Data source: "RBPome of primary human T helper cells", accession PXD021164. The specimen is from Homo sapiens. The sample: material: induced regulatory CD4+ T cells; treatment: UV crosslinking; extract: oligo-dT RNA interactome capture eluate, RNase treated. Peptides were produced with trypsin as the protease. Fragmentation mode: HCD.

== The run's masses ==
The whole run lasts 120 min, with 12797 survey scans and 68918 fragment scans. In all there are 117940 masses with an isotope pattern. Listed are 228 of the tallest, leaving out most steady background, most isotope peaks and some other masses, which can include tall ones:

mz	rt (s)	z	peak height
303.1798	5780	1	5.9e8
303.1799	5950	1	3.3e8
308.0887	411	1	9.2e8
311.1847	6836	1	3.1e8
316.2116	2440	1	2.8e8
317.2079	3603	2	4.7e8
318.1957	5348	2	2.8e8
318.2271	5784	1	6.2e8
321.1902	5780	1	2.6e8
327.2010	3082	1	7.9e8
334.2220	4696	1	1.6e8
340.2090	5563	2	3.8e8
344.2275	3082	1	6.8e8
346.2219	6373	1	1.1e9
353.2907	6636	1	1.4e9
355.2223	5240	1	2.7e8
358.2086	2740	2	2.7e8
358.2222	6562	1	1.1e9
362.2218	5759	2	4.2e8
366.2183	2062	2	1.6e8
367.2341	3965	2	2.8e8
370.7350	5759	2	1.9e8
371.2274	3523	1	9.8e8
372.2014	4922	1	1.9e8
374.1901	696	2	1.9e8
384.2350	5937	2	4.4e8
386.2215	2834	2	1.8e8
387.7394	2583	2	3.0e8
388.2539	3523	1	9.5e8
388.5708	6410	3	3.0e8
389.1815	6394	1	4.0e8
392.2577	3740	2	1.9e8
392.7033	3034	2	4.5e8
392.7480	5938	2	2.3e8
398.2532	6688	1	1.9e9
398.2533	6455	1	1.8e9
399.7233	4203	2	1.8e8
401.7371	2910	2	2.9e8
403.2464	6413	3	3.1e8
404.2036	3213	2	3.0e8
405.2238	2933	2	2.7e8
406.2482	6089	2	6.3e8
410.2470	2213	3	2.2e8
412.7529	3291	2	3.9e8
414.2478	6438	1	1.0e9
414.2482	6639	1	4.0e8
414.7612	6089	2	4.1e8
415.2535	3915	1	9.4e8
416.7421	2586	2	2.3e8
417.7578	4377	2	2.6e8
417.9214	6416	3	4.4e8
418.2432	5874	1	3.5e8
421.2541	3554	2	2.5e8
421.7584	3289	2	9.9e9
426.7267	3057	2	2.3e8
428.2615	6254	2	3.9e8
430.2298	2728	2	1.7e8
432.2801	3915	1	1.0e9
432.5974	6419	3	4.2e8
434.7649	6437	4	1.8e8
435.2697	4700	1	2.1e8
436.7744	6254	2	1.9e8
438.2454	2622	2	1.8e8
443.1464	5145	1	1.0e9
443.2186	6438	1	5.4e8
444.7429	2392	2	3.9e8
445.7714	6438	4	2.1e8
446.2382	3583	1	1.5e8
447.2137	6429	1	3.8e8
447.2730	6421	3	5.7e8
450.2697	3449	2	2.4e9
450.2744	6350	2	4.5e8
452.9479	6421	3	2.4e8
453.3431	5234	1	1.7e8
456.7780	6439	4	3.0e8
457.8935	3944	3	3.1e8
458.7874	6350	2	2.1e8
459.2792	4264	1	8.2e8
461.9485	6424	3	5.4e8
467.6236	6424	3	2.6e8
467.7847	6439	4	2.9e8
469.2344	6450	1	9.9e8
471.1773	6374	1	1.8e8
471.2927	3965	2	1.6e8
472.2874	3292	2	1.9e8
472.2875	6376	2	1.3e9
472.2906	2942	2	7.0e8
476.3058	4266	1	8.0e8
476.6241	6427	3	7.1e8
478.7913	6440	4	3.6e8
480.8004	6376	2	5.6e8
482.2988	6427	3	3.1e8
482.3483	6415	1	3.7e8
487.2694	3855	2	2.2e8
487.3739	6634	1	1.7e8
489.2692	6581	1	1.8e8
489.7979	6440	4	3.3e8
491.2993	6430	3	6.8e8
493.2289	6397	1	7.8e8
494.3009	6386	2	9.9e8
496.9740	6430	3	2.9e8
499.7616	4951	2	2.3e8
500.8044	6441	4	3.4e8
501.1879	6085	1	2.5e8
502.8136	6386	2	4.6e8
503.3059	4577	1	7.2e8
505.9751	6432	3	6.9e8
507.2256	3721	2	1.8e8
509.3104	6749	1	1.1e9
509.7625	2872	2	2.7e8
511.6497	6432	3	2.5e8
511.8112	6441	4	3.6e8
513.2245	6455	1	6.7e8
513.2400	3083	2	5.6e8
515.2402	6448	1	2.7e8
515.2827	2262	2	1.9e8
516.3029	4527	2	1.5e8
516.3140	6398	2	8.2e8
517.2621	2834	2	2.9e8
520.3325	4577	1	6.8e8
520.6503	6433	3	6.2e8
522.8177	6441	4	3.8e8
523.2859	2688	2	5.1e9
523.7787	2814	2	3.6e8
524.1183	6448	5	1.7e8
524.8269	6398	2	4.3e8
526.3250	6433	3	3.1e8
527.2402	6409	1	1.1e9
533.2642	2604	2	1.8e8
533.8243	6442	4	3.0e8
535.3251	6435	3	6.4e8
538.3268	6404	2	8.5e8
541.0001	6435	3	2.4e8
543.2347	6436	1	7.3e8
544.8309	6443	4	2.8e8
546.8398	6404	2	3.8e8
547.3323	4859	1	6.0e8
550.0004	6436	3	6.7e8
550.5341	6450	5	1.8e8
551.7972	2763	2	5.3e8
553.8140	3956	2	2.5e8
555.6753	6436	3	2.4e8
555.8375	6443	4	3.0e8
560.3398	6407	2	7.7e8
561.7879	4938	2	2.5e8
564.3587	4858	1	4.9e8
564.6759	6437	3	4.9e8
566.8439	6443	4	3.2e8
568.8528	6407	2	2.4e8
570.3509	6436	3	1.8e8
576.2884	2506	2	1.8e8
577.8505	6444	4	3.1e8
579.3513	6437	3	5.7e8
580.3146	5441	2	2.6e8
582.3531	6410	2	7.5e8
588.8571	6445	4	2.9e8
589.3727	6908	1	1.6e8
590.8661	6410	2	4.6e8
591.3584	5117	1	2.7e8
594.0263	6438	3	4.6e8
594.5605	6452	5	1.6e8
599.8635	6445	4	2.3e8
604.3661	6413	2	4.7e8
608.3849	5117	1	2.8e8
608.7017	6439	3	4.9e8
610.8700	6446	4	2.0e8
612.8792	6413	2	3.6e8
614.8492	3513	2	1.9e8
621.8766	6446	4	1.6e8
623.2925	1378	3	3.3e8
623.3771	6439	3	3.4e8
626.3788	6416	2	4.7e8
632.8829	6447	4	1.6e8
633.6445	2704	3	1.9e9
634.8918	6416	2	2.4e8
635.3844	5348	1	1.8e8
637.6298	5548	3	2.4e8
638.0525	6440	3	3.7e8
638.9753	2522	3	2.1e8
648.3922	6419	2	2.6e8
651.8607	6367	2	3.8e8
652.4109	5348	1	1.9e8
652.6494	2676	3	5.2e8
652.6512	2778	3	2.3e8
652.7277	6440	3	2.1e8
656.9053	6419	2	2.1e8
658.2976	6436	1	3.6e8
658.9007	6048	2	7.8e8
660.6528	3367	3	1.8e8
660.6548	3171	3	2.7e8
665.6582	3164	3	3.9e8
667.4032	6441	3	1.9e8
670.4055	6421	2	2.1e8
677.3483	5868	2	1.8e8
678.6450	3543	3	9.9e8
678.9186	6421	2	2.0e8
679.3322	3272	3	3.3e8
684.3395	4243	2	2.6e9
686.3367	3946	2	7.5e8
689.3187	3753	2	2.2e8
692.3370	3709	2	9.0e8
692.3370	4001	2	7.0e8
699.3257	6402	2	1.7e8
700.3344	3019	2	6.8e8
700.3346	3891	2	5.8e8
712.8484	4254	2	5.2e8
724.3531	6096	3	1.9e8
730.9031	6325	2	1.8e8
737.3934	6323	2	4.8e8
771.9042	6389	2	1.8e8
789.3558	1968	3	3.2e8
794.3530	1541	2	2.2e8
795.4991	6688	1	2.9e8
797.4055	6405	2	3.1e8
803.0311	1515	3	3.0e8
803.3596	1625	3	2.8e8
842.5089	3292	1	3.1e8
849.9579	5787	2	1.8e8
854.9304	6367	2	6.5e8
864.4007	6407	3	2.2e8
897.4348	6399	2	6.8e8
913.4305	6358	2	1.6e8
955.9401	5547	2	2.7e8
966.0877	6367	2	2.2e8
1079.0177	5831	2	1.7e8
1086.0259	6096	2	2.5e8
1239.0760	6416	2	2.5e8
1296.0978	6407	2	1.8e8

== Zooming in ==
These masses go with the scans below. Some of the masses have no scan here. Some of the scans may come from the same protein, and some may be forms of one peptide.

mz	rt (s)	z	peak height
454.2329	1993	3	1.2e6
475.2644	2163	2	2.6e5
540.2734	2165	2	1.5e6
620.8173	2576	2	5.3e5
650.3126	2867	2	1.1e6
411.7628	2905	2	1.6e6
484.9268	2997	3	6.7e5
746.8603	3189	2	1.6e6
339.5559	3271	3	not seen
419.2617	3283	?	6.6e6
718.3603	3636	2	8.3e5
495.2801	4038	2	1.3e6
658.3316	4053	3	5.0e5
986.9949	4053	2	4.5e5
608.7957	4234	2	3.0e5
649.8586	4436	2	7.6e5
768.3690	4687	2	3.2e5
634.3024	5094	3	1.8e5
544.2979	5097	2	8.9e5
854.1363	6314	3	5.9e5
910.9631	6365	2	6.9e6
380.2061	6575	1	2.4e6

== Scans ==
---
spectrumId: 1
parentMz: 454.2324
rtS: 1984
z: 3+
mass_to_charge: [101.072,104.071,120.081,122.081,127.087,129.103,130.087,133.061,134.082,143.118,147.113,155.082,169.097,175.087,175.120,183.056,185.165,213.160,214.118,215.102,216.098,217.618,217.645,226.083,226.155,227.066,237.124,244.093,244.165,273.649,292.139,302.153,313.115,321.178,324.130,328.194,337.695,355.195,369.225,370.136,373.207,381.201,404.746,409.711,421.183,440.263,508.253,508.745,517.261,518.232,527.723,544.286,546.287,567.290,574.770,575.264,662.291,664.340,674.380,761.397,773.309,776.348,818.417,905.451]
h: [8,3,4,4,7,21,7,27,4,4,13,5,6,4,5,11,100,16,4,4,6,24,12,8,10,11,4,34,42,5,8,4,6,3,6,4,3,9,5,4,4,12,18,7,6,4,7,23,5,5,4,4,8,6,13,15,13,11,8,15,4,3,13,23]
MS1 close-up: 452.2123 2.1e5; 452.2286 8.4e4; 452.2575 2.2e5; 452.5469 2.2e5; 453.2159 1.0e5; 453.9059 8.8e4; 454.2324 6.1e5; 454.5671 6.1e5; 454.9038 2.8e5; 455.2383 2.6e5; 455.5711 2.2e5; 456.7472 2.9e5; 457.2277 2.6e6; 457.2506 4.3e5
First choice: LVDQSGPPH(cam)EPK, high, 90%
From: Double-stranded RNA-specific adenosine deaminase (ADAR, P55265)
Fragment matches:
- 147.113: y1
- 244.165: y2
- 373.207: y3
- 567.290: y4
- 664.340: y5
- 761.397: y6
- 381.201: y6++
- 818.417: y7
- 409.711: y7++
- 905.451: y8
- 517.261: y9++
- 574.770: y10++
- 213.160: b2
- 129.103: y1-H2O
- 130.087: y1-NH3
- 226.155: y2-H2O
- 355.195: y3-H2O
- 508.253: y9-H2O++
- 508.745: y9-NH3++
- 185.165: a2
- 127.087: int. GP-CO
- 155.082: int. GP
- 215.102: int. VD
- 216.098: int. QS
- 244.093: int. DQ
- 292.139: int. PH(cam)
- 324.130: int. H(cam)E
- 421.183: int. PH(cam)E
- 101.072: Imm-Q

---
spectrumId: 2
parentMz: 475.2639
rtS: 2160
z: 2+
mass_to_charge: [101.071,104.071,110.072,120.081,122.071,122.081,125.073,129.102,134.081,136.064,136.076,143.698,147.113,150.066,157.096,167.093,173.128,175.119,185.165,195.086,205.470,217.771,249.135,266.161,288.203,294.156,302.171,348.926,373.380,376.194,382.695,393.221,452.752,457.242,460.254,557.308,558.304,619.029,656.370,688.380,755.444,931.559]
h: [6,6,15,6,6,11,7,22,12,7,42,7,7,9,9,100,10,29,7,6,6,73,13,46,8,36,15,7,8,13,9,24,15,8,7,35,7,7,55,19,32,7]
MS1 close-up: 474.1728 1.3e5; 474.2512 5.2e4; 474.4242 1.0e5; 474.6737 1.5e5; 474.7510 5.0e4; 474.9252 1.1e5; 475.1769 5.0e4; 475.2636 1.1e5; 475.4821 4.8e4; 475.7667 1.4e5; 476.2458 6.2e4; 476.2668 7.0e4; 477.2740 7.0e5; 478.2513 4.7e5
First choice: H(cam)VVPGVER, moderate, 75%; (cam)-HVVPGVER, very low, 15%
From: 3'-5' exoribonuclease HELZ2 (HELZ2, Q9BYK8)
Fragment matches under the best match:
- 175.119: y1
- 460.254: y4
- 557.308: y5
- 656.370: y6
- 755.444: y7
- 294.156: b2
- 393.221: b3
- 167.093: a1
- 266.161: a2
- 129.102: int. GV-CO
- 157.096: int. GV
- 110.072: Imm-H

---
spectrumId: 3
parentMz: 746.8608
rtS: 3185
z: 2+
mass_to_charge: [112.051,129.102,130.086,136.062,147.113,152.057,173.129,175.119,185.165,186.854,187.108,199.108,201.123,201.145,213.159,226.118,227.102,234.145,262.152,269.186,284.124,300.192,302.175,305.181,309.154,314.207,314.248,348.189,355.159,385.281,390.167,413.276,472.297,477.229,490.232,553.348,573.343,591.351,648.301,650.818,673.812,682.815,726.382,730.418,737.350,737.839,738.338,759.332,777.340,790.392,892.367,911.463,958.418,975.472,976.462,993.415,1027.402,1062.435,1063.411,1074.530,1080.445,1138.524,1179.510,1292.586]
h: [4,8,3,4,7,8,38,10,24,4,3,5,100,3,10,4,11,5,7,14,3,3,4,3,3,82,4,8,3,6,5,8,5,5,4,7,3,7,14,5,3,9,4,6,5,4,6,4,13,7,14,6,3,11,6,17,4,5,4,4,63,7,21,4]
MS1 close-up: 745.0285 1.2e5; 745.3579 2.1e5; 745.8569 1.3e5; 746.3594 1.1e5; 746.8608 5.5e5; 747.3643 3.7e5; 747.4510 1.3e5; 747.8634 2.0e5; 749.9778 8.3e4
First choice: SLLVSTDEGNENSK, very high, 99%
From: 3'-5' exoribonuclease HELZ2 (HELZ2, Q9BYK8)
Fragment matches:
- 147.113: y1
- 234.145: y2
- 348.189: y3
- 477.229: y4
- 648.301: y6
- 777.340: y7
- 892.367: y8
- 993.415: y9
- 1080.445: y10
- 1179.510: y11
- 1292.586: y12
- 201.123: b2
- 314.207: b3
- 413.276: b4
- 129.102: y1-H2O
- 130.086: y1-NH3
- 759.332: y7-H2O
- 1062.435: y10-H2O
- 1063.411: y10-NH3
- 173.129: a2
- 385.281: a4
- 738.338: precursor-NH3++
- 185.165: int. LV-CO
- 187.108: int. VS
- 213.159: int. LV
- 300.192: int. LVS
Likely co-fragmented peptide: AGPEYGQGM(ox)NPISR, 2+, precursor 746.85. Ions: y1 175.119, b3 226.118, y2 262.152, b4 355.159, y7 790.392, y9 975.472

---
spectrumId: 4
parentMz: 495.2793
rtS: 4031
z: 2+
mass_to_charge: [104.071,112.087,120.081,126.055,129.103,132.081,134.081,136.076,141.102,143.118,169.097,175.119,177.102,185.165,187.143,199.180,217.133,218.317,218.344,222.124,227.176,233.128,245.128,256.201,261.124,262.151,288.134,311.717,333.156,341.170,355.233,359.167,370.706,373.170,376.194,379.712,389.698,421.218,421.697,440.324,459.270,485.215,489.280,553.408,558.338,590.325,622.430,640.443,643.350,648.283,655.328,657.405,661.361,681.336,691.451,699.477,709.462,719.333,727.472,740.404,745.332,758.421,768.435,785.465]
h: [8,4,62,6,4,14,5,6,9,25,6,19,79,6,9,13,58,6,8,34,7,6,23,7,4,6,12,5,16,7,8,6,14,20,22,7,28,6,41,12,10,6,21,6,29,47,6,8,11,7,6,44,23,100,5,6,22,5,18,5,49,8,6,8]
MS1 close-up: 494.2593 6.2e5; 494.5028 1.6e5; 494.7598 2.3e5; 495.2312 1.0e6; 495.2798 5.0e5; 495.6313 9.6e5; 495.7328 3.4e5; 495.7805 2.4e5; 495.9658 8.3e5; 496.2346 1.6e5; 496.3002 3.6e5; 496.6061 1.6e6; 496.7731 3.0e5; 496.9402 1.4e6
First choice: (cam)-FQVVINGR, high, 85%
From: Double-stranded RNA-specific adenosine deaminase (ADAR, P55265)
Fragment matches:
- 175.119: y1
- 459.270: y4
- 558.338: y5
- 657.405: y6
- 785.465: y7
- 333.156: b2
- 758.421: b6
- 768.435: y7-NH3
- 740.404: b6-H2O
- 177.102: a1
- 112.087: Imm-R-NH3
- 120.081: Imm-F

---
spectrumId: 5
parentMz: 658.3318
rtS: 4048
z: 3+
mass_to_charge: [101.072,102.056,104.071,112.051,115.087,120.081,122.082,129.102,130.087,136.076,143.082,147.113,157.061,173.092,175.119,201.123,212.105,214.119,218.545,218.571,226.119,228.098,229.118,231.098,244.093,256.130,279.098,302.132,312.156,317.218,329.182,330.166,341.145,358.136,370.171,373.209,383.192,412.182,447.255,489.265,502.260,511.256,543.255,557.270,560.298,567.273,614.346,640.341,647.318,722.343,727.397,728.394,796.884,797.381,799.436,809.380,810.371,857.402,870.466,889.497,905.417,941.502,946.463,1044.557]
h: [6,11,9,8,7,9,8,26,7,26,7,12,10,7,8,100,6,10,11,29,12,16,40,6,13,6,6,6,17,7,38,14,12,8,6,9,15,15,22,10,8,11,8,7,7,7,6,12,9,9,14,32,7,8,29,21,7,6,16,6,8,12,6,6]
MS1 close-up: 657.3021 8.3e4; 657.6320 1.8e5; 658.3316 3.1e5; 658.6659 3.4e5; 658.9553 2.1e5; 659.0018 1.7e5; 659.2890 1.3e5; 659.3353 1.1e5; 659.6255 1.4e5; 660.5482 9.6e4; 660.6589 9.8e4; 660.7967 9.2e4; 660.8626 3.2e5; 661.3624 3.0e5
First choice: DITATTAQTEAAAAPAGDAVK, very high, 99%
From: 3'-5' exoribonuclease HELZ2 (HELZ2, Q9BYK8)
Fragment matches:
- 147.113: y1
- 317.218: y3
- 489.265: y5
- 560.298: y6
- 329.182: y7++
- 728.394: y8
- 799.436: y9
- 870.466: y10
- 941.502: y11
- 229.118: b2
- 330.166: b3
- 129.102: y1-H2O
- 130.087: y1-NH3
- 312.156: b3-H2O
- 383.192: b4-H2O
- 201.123: a2
- 115.087: int. AA-CO
- 143.082: int. AA
- 173.092: int. TA
- 214.119: int. AAA
- 226.119: int. PAG
- 231.098: int. TE
- 244.093: int. AGD
- 302.132: int. TEA
- 341.145: int. PAGD
- 412.182: int. PAGDA
- 101.072: Imm-Q
- 102.056: Imm-E

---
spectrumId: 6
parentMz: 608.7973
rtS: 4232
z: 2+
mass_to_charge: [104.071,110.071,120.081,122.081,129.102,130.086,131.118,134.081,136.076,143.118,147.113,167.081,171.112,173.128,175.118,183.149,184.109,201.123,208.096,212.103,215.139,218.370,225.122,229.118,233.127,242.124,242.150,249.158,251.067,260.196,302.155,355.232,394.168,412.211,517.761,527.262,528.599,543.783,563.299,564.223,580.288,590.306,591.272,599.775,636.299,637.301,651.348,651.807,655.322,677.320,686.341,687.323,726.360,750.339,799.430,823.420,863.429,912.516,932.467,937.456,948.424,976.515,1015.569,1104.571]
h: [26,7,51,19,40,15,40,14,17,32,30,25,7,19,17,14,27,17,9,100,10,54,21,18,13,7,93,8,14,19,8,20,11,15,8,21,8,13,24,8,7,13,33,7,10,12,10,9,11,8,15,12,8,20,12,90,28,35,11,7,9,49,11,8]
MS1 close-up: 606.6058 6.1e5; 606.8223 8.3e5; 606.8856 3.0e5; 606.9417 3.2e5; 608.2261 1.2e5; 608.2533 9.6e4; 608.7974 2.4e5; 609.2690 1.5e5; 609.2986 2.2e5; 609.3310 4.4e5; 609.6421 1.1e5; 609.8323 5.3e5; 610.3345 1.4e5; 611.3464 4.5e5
First choice: (pyro)-QAPNPYSSEIK, very high, 99%
From: 3'-5' exoribonuclease HELZ2 (HELZ2, Q9BYK8)
Fragment matches:
- 147.113: y1
- 260.196: y2
- 563.299: y5
- 726.360: y6
- 823.420: y7
- 412.211: y7++
- 937.456: y8
- 517.761: y9++
- 394.168: b4
- 129.102: y1-H2O
- 130.086: y1-NH3
- 136.076: Imm-Y

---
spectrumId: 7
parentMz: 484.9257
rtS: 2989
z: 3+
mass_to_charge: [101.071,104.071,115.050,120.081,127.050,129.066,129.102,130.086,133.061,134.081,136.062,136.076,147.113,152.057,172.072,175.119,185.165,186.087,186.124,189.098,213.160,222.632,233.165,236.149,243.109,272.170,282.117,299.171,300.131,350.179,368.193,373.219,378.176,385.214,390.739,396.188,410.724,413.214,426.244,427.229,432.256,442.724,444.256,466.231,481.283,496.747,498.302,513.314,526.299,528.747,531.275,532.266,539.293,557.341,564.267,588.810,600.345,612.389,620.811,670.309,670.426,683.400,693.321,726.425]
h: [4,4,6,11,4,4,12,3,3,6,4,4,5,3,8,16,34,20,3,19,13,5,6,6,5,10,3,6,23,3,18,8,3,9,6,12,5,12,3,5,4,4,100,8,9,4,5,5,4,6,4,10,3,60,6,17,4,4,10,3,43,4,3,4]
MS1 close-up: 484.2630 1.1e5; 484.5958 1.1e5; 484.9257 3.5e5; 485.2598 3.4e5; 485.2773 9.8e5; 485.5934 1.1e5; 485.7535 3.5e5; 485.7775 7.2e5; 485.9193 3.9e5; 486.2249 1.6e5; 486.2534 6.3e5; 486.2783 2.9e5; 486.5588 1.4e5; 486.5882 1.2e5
First choice: LVLAGDHM(ox)QVTPR, very high, 99%
From: 3'-5' exoribonuclease HELZ2 (HELZ2, Q9BYK8)
Fragment matches:
- 175.119: y1
- 272.170: y2
- 373.219: y3
- 600.345: y5
- 442.724: y7++
- 528.747: y9++
- 564.267: y10++
- 620.811: y11++
- 213.160: b2
- 410.724: y7-CH4SO++
- 496.747: y9-CH4SO++
- 588.810: y11-CH4SO++
- 532.266: b10-NH3++
- 185.165: a2
- 101.071: Imm-Q
Likely co-fragmented peptide: GGGQIIPTAR, 2+, precursor 485.28. Ions: b2 115.050, b3 172.072, b4 300.131, b5 413.214, y4 444.256, b6 526.299, y5 557.341, y6 670.426

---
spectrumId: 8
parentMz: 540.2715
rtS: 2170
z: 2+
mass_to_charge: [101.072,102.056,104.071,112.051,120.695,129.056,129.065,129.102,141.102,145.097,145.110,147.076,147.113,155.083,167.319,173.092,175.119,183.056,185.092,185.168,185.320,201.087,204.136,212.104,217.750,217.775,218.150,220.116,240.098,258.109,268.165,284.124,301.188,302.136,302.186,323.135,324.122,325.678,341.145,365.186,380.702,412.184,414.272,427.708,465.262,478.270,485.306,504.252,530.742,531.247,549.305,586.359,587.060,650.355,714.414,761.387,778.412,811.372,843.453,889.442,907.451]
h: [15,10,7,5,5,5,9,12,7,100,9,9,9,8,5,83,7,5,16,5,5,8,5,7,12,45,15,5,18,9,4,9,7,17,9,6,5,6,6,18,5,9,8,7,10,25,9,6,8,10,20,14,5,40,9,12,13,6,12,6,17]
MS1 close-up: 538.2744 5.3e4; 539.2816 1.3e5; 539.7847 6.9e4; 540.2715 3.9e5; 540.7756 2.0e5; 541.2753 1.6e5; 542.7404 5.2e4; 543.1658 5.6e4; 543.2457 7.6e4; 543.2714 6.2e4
First choice: TAEQTALM(ox)AK, very high, 99%
From: 3'-5' exoribonuclease HELZ2 (HELZ2, Q9BYK8)
Fragment matches:
- 147.113: y1
- 218.150: y2
- 365.186: y3
- 478.270: y4
- 549.305: y5
- 650.355: y6
- 325.678: y6++
- 778.412: y7
- 907.451: y8
- 173.092: b2
- 302.136: b3
- 531.247: b5
- 129.102: y1-H2O
- 301.188: y3-CH4SO
- 414.272: y4-CH4SO
- 485.306: y5-CH4SO
- 586.359: y6-CH4SO
- 714.414: y7-CH4SO
- 761.387: y7-NH3
- 380.702: y7-H2O++
- 843.453: y8-CH4SO
- 889.442: y8-H2O
- 155.083: b2-H2O
- 284.124: b3-H2O
- 412.184: b4-H2O
- 145.097: a2
- 201.087: int. AE
- 240.098: int. EQ-H2O
- 258.109: int. EQ
- 101.072: Imm-Q
- 102.056: Imm-E

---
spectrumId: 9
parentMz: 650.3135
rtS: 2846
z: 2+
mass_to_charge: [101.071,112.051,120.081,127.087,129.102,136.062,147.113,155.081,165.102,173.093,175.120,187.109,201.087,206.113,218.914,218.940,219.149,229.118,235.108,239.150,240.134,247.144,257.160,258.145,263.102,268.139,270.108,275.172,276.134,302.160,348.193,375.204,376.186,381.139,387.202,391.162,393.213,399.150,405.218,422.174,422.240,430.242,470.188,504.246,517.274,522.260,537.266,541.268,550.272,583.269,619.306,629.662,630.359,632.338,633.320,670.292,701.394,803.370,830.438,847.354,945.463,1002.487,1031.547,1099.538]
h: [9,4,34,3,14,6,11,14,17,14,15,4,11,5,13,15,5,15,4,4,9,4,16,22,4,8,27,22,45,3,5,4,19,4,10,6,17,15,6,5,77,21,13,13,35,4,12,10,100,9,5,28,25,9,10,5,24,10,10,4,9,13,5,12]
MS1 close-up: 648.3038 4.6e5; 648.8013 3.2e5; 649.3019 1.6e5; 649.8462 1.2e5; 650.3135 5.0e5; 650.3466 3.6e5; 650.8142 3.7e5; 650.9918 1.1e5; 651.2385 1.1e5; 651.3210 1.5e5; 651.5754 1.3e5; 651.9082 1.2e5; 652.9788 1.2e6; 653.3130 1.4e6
First choice: AEPGDEALSPASR, very high, 99%
From: 3'-5' exoribonuclease HELZ2 (HELZ2, Q9BYK8)
Fragment matches:
- 175.120: y1
- 430.242: y4
- 517.274: y5
- 630.359: y6
- 701.394: y7
- 830.438: y8
- 945.463: y9
- 1002.487: y10
- 1099.538: y11
- 550.272: y11++
- 201.087: b2
- 470.188: b5
- 541.268: y11-H2O++
- 173.093: a2
- 270.108: int. PGD
- 399.150: int. EPGD
- 583.269: int. PGDEAL

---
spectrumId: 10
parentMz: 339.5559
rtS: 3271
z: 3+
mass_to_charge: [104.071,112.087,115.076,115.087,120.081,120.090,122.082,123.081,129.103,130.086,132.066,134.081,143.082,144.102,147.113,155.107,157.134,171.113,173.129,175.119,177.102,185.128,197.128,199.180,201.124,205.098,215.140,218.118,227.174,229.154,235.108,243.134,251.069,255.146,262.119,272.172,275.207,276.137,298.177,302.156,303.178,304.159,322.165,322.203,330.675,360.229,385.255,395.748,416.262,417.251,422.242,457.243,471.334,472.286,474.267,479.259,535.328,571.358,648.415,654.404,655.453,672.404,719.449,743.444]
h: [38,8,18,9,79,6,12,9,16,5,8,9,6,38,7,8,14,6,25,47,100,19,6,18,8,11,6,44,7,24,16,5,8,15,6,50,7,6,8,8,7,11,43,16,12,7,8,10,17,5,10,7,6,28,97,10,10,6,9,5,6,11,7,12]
First choice: ILAAIIM(ox)KK, high, 90%
From: Double-stranded RNA-specific adenosine deaminase (ADAR, P55265)
Fragment matches:
- 147.113: y1
- 275.207: y2
- 422.242: y3
- 535.328: y4
- 648.415: y5
- 719.449: y6
- 360.229: y6++
- 395.748: y7++
- 227.174: b2
- 129.103: y1-H2O
- 130.086: y1-NH3
- 655.453: y6-CH4SO
- 199.180: a2

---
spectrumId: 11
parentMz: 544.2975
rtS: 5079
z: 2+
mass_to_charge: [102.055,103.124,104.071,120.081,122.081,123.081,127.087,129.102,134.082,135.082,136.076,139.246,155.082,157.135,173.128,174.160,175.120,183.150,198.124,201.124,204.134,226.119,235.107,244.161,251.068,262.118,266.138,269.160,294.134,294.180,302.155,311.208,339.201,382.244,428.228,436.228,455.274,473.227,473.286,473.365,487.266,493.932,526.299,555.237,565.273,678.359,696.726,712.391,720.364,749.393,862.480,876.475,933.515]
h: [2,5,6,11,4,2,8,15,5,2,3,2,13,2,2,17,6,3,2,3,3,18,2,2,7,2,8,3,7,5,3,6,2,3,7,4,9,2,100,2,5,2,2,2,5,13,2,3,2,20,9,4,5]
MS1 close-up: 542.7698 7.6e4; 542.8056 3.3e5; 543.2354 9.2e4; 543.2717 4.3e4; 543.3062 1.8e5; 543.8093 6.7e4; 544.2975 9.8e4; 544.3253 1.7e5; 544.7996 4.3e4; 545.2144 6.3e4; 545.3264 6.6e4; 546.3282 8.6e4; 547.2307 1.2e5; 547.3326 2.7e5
First choice: GPALALEFNR, very high, 99%
From: 3'-5' exoribonuclease HELZ2 (HELZ2, Q9BYK8)
Fragment matches:
- 175.120: y1
- 436.228: y3
- 565.273: y4
- 678.359: y5
- 749.393: y6
- 862.480: y7
- 933.515: y8
- 155.082: b2
- 226.119: b3
- 339.201: b4
- 127.087: a2
- 198.124: a3
- 311.208: a4
- 102.055: Imm-E
- 120.081: Imm-F

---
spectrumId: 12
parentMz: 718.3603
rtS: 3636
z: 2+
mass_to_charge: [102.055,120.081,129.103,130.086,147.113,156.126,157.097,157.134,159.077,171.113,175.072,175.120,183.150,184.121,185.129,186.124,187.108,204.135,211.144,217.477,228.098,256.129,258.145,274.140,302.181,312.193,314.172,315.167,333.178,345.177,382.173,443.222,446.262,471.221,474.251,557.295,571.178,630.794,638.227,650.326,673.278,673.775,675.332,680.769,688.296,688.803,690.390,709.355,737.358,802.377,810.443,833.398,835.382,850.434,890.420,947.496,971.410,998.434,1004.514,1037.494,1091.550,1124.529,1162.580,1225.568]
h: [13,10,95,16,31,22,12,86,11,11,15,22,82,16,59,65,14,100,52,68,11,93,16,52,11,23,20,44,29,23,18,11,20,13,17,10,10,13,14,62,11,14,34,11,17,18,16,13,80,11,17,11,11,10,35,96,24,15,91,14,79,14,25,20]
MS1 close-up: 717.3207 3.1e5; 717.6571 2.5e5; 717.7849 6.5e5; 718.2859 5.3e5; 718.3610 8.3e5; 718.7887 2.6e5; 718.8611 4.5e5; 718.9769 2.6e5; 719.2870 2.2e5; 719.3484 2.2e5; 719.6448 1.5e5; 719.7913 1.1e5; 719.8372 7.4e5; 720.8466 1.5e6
First choice: SSVASGPISPTNYR, very high, 99%
From: 3'-5' exoribonuclease HELZ2 (HELZ2, Q9BYK8)
Fragment matches:
- 175.120: y1
- 650.326: y5
- 737.358: y6
- 947.496: y8
- 474.251: y8++
- 1004.514: y9
- 1091.550: y10
- 1162.580: y11
- 175.072: b2
- 274.140: b3
- 345.177: b4
- 256.129: b3-H2O
- 471.221: b6-H2O
- 709.355: precursor-H2O++
- 258.145: int. SVA
- 315.167: int. VASG

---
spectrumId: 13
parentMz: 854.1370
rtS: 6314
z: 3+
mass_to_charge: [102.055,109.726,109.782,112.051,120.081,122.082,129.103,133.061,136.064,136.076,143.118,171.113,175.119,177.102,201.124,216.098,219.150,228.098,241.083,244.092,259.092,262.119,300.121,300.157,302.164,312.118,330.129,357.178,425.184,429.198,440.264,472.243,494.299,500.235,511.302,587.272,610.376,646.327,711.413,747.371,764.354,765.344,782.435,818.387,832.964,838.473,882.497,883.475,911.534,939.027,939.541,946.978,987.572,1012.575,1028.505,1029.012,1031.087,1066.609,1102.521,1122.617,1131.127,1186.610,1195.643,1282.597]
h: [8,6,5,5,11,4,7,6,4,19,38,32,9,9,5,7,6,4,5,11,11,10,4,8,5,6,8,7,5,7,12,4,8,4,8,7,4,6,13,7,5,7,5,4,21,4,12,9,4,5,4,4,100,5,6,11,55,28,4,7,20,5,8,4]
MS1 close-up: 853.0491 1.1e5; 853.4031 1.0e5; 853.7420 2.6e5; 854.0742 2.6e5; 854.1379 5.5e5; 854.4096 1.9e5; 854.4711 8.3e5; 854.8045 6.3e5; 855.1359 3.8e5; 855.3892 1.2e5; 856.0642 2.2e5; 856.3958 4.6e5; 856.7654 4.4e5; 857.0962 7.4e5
First choice: GLEEASPLVTSIALGRPVPQPLC(cam)R, high, 90%
From: 3'-5' exoribonuclease HELZ2 (HELZ2, Q9BYK8)
Fragment matches:
- 175.119: y1
- 1122.617: y9
- 782.435: y14++
- 832.964: y15++
- 882.497: y16++
- 939.027: y17++
- 987.572: y18++
- 1031.087: y19++
- 1066.609: y20++
- 1131.127: y21++
- 1195.643: y22++
- 171.113: b2
- 300.157: b3
- 429.198: b4
- 500.235: b5
- 587.272: b6
- 143.118: a2
- 472.243: a5
- 201.124: int. VT
- 241.083: int. EE-H2O
- 259.092: int. EE
- 312.118: int. EEA-H2O
- 330.129: int. EEA
- 102.055: Imm-E

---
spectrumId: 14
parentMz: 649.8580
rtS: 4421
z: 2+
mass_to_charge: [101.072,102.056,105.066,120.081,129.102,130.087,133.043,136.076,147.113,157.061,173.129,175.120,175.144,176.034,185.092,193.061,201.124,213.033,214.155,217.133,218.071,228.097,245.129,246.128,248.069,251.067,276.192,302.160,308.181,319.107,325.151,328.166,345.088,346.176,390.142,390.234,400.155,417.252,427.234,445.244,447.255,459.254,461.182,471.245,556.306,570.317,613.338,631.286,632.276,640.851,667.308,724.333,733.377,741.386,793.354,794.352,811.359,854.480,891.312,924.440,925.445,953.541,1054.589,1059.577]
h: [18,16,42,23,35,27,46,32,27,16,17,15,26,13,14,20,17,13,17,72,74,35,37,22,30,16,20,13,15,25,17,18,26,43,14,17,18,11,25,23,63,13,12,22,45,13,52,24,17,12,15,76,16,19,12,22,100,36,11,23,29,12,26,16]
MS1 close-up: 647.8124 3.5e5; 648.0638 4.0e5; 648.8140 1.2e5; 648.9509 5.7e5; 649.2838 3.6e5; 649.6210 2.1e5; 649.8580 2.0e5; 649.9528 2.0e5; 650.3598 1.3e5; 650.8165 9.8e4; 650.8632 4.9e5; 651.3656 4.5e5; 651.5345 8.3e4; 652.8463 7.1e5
First choice: PFTVIQGPPGTGK, very high, 99%
From: 3'-5' exoribonuclease HELZ2 (HELZ2, Q9BYK8)
Fragment matches:
- 147.113: y1
- 459.254: y5
- 556.306: y6
- 613.338: y7
- 741.386: y8
- 854.480: y9
- 953.541: y10
- 1054.589: y11
- 245.129: b2
- 346.176: b3
- 445.244: b4
- 129.102: y1-H2O
- 130.087: y1-NH3
- 328.166: b3-H2O
- 427.234: b4-H2O
- 217.133: a2
- 417.252: a4
- 640.851: precursor-H2O++
- 101.072: Imm-Q
- 120.081: Imm-F

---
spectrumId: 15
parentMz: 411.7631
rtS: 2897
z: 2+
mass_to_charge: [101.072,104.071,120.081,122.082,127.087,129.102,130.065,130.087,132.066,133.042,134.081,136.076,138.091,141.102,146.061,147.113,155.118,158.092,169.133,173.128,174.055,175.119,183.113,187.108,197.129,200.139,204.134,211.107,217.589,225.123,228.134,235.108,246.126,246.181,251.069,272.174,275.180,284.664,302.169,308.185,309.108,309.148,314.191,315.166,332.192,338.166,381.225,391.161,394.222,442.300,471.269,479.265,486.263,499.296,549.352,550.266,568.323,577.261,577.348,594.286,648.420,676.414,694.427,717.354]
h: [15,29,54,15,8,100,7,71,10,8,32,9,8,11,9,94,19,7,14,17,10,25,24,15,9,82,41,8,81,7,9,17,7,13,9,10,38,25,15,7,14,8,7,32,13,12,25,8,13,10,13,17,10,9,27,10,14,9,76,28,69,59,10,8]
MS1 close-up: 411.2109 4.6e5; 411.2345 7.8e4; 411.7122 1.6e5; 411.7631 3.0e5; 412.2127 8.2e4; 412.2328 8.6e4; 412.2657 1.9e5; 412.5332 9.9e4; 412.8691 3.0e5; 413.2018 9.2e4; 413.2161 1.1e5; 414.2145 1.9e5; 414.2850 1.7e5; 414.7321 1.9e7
First choice: (pyro)-QLRPVVK, high, 85%
From: 3'-5' exoribonuclease HELZ2 (HELZ2, Q9BYK8)
Fragment matches:
- 147.113: y1
- 246.181: y2
- 442.300: y4
- 225.123: b2
- 381.225: b3
- 577.348: b5
- 676.414: b6
- 129.102: y1-H2O
- 130.087: y1-NH3
- 197.129: a2
- 549.352: a5
- 648.420: a6
- 101.072: Imm-Q

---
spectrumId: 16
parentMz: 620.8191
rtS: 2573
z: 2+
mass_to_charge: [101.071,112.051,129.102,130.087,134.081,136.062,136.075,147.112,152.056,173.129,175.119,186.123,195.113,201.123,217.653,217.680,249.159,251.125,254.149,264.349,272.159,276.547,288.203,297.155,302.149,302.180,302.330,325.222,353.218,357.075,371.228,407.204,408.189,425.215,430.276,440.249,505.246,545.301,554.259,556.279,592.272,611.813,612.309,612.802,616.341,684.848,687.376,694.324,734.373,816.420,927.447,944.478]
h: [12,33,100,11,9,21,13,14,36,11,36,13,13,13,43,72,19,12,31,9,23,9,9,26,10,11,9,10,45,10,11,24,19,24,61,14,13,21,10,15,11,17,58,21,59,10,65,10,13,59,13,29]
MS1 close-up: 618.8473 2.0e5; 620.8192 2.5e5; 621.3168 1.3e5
First choice: (pyro)-QGKQEAADAALR, very high, 99%
From: Double-stranded RNA-specific adenosine deaminase (ADAR, P55265)
Fragment matches:
- 175.119: y1
- 288.203: y2
- 430.276: y4
- 545.301: y5
- 616.341: y6
- 687.376: y7
- 816.420: y8
- 944.478: y9
- 297.155: b3
- 425.215: b4
- 554.259: b5
- 927.447: y9-NH3
- 407.204: b4-H2O
- 408.189: b4-NH3
- 611.813: precursor-H2O++
- 612.309: precursor-NH3++
- 186.123: int. GK
- 101.071: Imm-Q

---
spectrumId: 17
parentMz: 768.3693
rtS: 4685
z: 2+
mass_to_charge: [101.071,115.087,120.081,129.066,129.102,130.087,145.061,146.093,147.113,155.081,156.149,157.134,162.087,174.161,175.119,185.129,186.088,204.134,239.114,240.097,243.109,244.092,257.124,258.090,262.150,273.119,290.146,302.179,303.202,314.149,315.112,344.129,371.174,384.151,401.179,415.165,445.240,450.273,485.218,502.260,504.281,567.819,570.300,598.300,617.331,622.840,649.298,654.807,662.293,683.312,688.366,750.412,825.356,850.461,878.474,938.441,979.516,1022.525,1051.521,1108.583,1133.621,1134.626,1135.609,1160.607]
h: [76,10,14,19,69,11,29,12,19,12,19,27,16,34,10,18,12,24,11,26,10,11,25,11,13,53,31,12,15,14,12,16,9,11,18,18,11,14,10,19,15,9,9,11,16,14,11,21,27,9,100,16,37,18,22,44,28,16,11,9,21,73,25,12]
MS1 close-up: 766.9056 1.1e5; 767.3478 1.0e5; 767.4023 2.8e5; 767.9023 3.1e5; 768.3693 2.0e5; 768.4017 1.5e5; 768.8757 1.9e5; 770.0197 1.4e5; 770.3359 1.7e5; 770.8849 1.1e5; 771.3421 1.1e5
First choice: LGGPC(cam)ILYC(cam)GPSNK, very high, 99%
From: 3'-5' exoribonuclease HELZ2 (HELZ2, Q9BYK8)
Fragment matches:
- 147.113: y1
- 445.240: y4
- 502.260: y5
- 662.293: y6
- 825.356: y7
- 938.441: y8
- 1051.521: y9
- 654.807: y11++
- 683.312: y12++
- 485.218: b5
- 598.300: b6
- 129.102: y1-H2O
- 130.087: y1-NH3

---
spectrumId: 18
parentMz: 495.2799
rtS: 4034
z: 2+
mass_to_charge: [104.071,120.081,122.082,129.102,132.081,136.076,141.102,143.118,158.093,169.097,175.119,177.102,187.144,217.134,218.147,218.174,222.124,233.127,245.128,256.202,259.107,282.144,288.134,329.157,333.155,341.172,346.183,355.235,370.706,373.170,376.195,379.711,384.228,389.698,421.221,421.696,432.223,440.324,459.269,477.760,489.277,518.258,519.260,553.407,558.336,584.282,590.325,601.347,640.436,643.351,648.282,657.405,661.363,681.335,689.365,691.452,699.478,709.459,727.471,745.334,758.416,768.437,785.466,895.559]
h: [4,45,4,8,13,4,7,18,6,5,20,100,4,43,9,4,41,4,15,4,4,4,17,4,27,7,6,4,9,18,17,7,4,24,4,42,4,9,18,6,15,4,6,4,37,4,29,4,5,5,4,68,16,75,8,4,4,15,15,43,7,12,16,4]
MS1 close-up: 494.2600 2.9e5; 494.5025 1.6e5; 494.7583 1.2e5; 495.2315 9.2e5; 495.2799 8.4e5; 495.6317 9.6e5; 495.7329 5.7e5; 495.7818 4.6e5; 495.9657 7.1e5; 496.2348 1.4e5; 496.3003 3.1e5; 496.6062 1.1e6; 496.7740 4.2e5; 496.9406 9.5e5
Same precursor as scan 4 and at about the same time. Recurring here: scan 4's b2, b6, y1, y4, y5, y6 and y7.
First choice: (cam)-FQVVINGR, high, 90%
From: Double-stranded RNA-specific adenosine deaminase (ADAR, P55265)
Fragment matches:
- 175.119: y1
- 346.183: y3
- 459.269: y4
- 558.336: y5
- 657.405: y6
- 785.466: y7
- 333.155: b2
- 432.223: b3
- 758.416: b6
- 158.093: y1-NH3
- 329.157: y3-NH3
- 768.437: y7-NH3
- 177.102: a1
- 120.081: Imm-F

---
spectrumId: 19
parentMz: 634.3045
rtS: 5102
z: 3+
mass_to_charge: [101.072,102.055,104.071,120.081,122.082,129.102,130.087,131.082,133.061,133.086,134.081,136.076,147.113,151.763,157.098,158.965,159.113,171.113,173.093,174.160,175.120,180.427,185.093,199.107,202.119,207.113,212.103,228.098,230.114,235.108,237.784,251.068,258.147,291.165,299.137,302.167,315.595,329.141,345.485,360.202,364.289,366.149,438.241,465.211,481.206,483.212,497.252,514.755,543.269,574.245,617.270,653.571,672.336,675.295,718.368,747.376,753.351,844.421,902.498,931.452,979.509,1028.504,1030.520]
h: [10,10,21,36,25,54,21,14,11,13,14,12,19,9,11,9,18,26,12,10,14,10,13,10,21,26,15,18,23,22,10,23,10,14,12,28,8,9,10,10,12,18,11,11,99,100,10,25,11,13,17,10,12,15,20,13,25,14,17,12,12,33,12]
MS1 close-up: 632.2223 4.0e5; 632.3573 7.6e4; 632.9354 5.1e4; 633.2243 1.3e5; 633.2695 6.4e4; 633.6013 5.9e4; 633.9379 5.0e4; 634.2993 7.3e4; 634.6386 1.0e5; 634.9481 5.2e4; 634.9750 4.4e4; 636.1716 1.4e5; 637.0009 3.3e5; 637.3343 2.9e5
First choice: (cam)-TAESQTPTPSATSFFSGK, moderate, 70%
From: Double-stranded RNA-specific adenosine deaminase (ADAR, P55265), if the peptide is right
Fragment matches:
- 147.113: y1
- 291.165: y3
- 672.336: y6
- 844.421: y8
- 931.452: y9
- 1028.504: y10
- 514.755: y10++
- 230.114: b2
- 574.245: b5
- 675.295: b6
- 129.102: y1-H2O
- 130.087: y1-NH3
- 212.103: b2-H2O
- 131.082: a1
- 202.119: a2
- 101.072: Imm-Q
- 102.055: Imm-E
- 120.081: Imm-F

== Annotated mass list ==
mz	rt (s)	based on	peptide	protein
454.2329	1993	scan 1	LVDQSGPPH(cam)EPK	ADAR
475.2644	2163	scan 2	H(cam)VVPGVER (site uncertain)	HELZ2
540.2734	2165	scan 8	TAEQTALM(ox)AK	HELZ2
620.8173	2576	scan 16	(pyro)-QGKQEAADAALR	ADAR
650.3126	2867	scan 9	AEPGDEALSPASR	HELZ2
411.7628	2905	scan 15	(pyro)-QLRPVVK	HELZ2
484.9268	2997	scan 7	LVLAGDHM(ox)QVTPR	HELZ2
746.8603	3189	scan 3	SLLVSTDEGNENSK	HELZ2
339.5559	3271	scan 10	ILAAIIM(ox)KK	ADAR
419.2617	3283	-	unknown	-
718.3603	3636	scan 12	SSVASGPISPTNYR	HELZ2
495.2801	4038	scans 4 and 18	(cam)-FQVVINGR	ADAR
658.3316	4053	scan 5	DITATTAQTEAAAAPAGDAVK	HELZ2
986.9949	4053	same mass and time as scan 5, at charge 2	DITATTAQTEAAAAPAGDAVK	HELZ2
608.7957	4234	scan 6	(pyro)-QAPNPYSSEIK	HELZ2
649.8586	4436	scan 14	PFTVIQGPPGTGK	HELZ2
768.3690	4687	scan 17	LGGPC(cam)ILYC(cam)GPSNK	HELZ2
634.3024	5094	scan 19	(cam)-TAESQTPTPSATSFFSGK (uncertain)	ADAR, if the peptide is right
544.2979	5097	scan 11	GPALALEFNR	HELZ2
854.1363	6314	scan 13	GLEEASPLVTSIALGRPVPQPLC(cam)R	HELZ2
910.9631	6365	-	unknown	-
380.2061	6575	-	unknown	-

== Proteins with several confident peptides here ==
- Scans 1, 4, 10, 16 and 18: 4 peptides of Double-stranded RNA-specific adenosine deaminase (ADAR, P55265). These scans cover residues 537-544, 746-757, 779-790 and 868-876 of its 1226 residues. Scan 19 may belong here too.
- Scans 2, 3, 5, 6, 7, 8, 9, 11, 12, 13, 14, 15 and 17: 13 peptides of 3'-5' exoribonuclease HELZ2 (HELZ2, Q9BYK8). These scans cover residues 547-564, 567-590, 937-949, 1245-1278, 2356-2379, 2415-2427, 2458-2471, 2536-2546, 2638-2644 and 2725-2738 of its 2896 residues.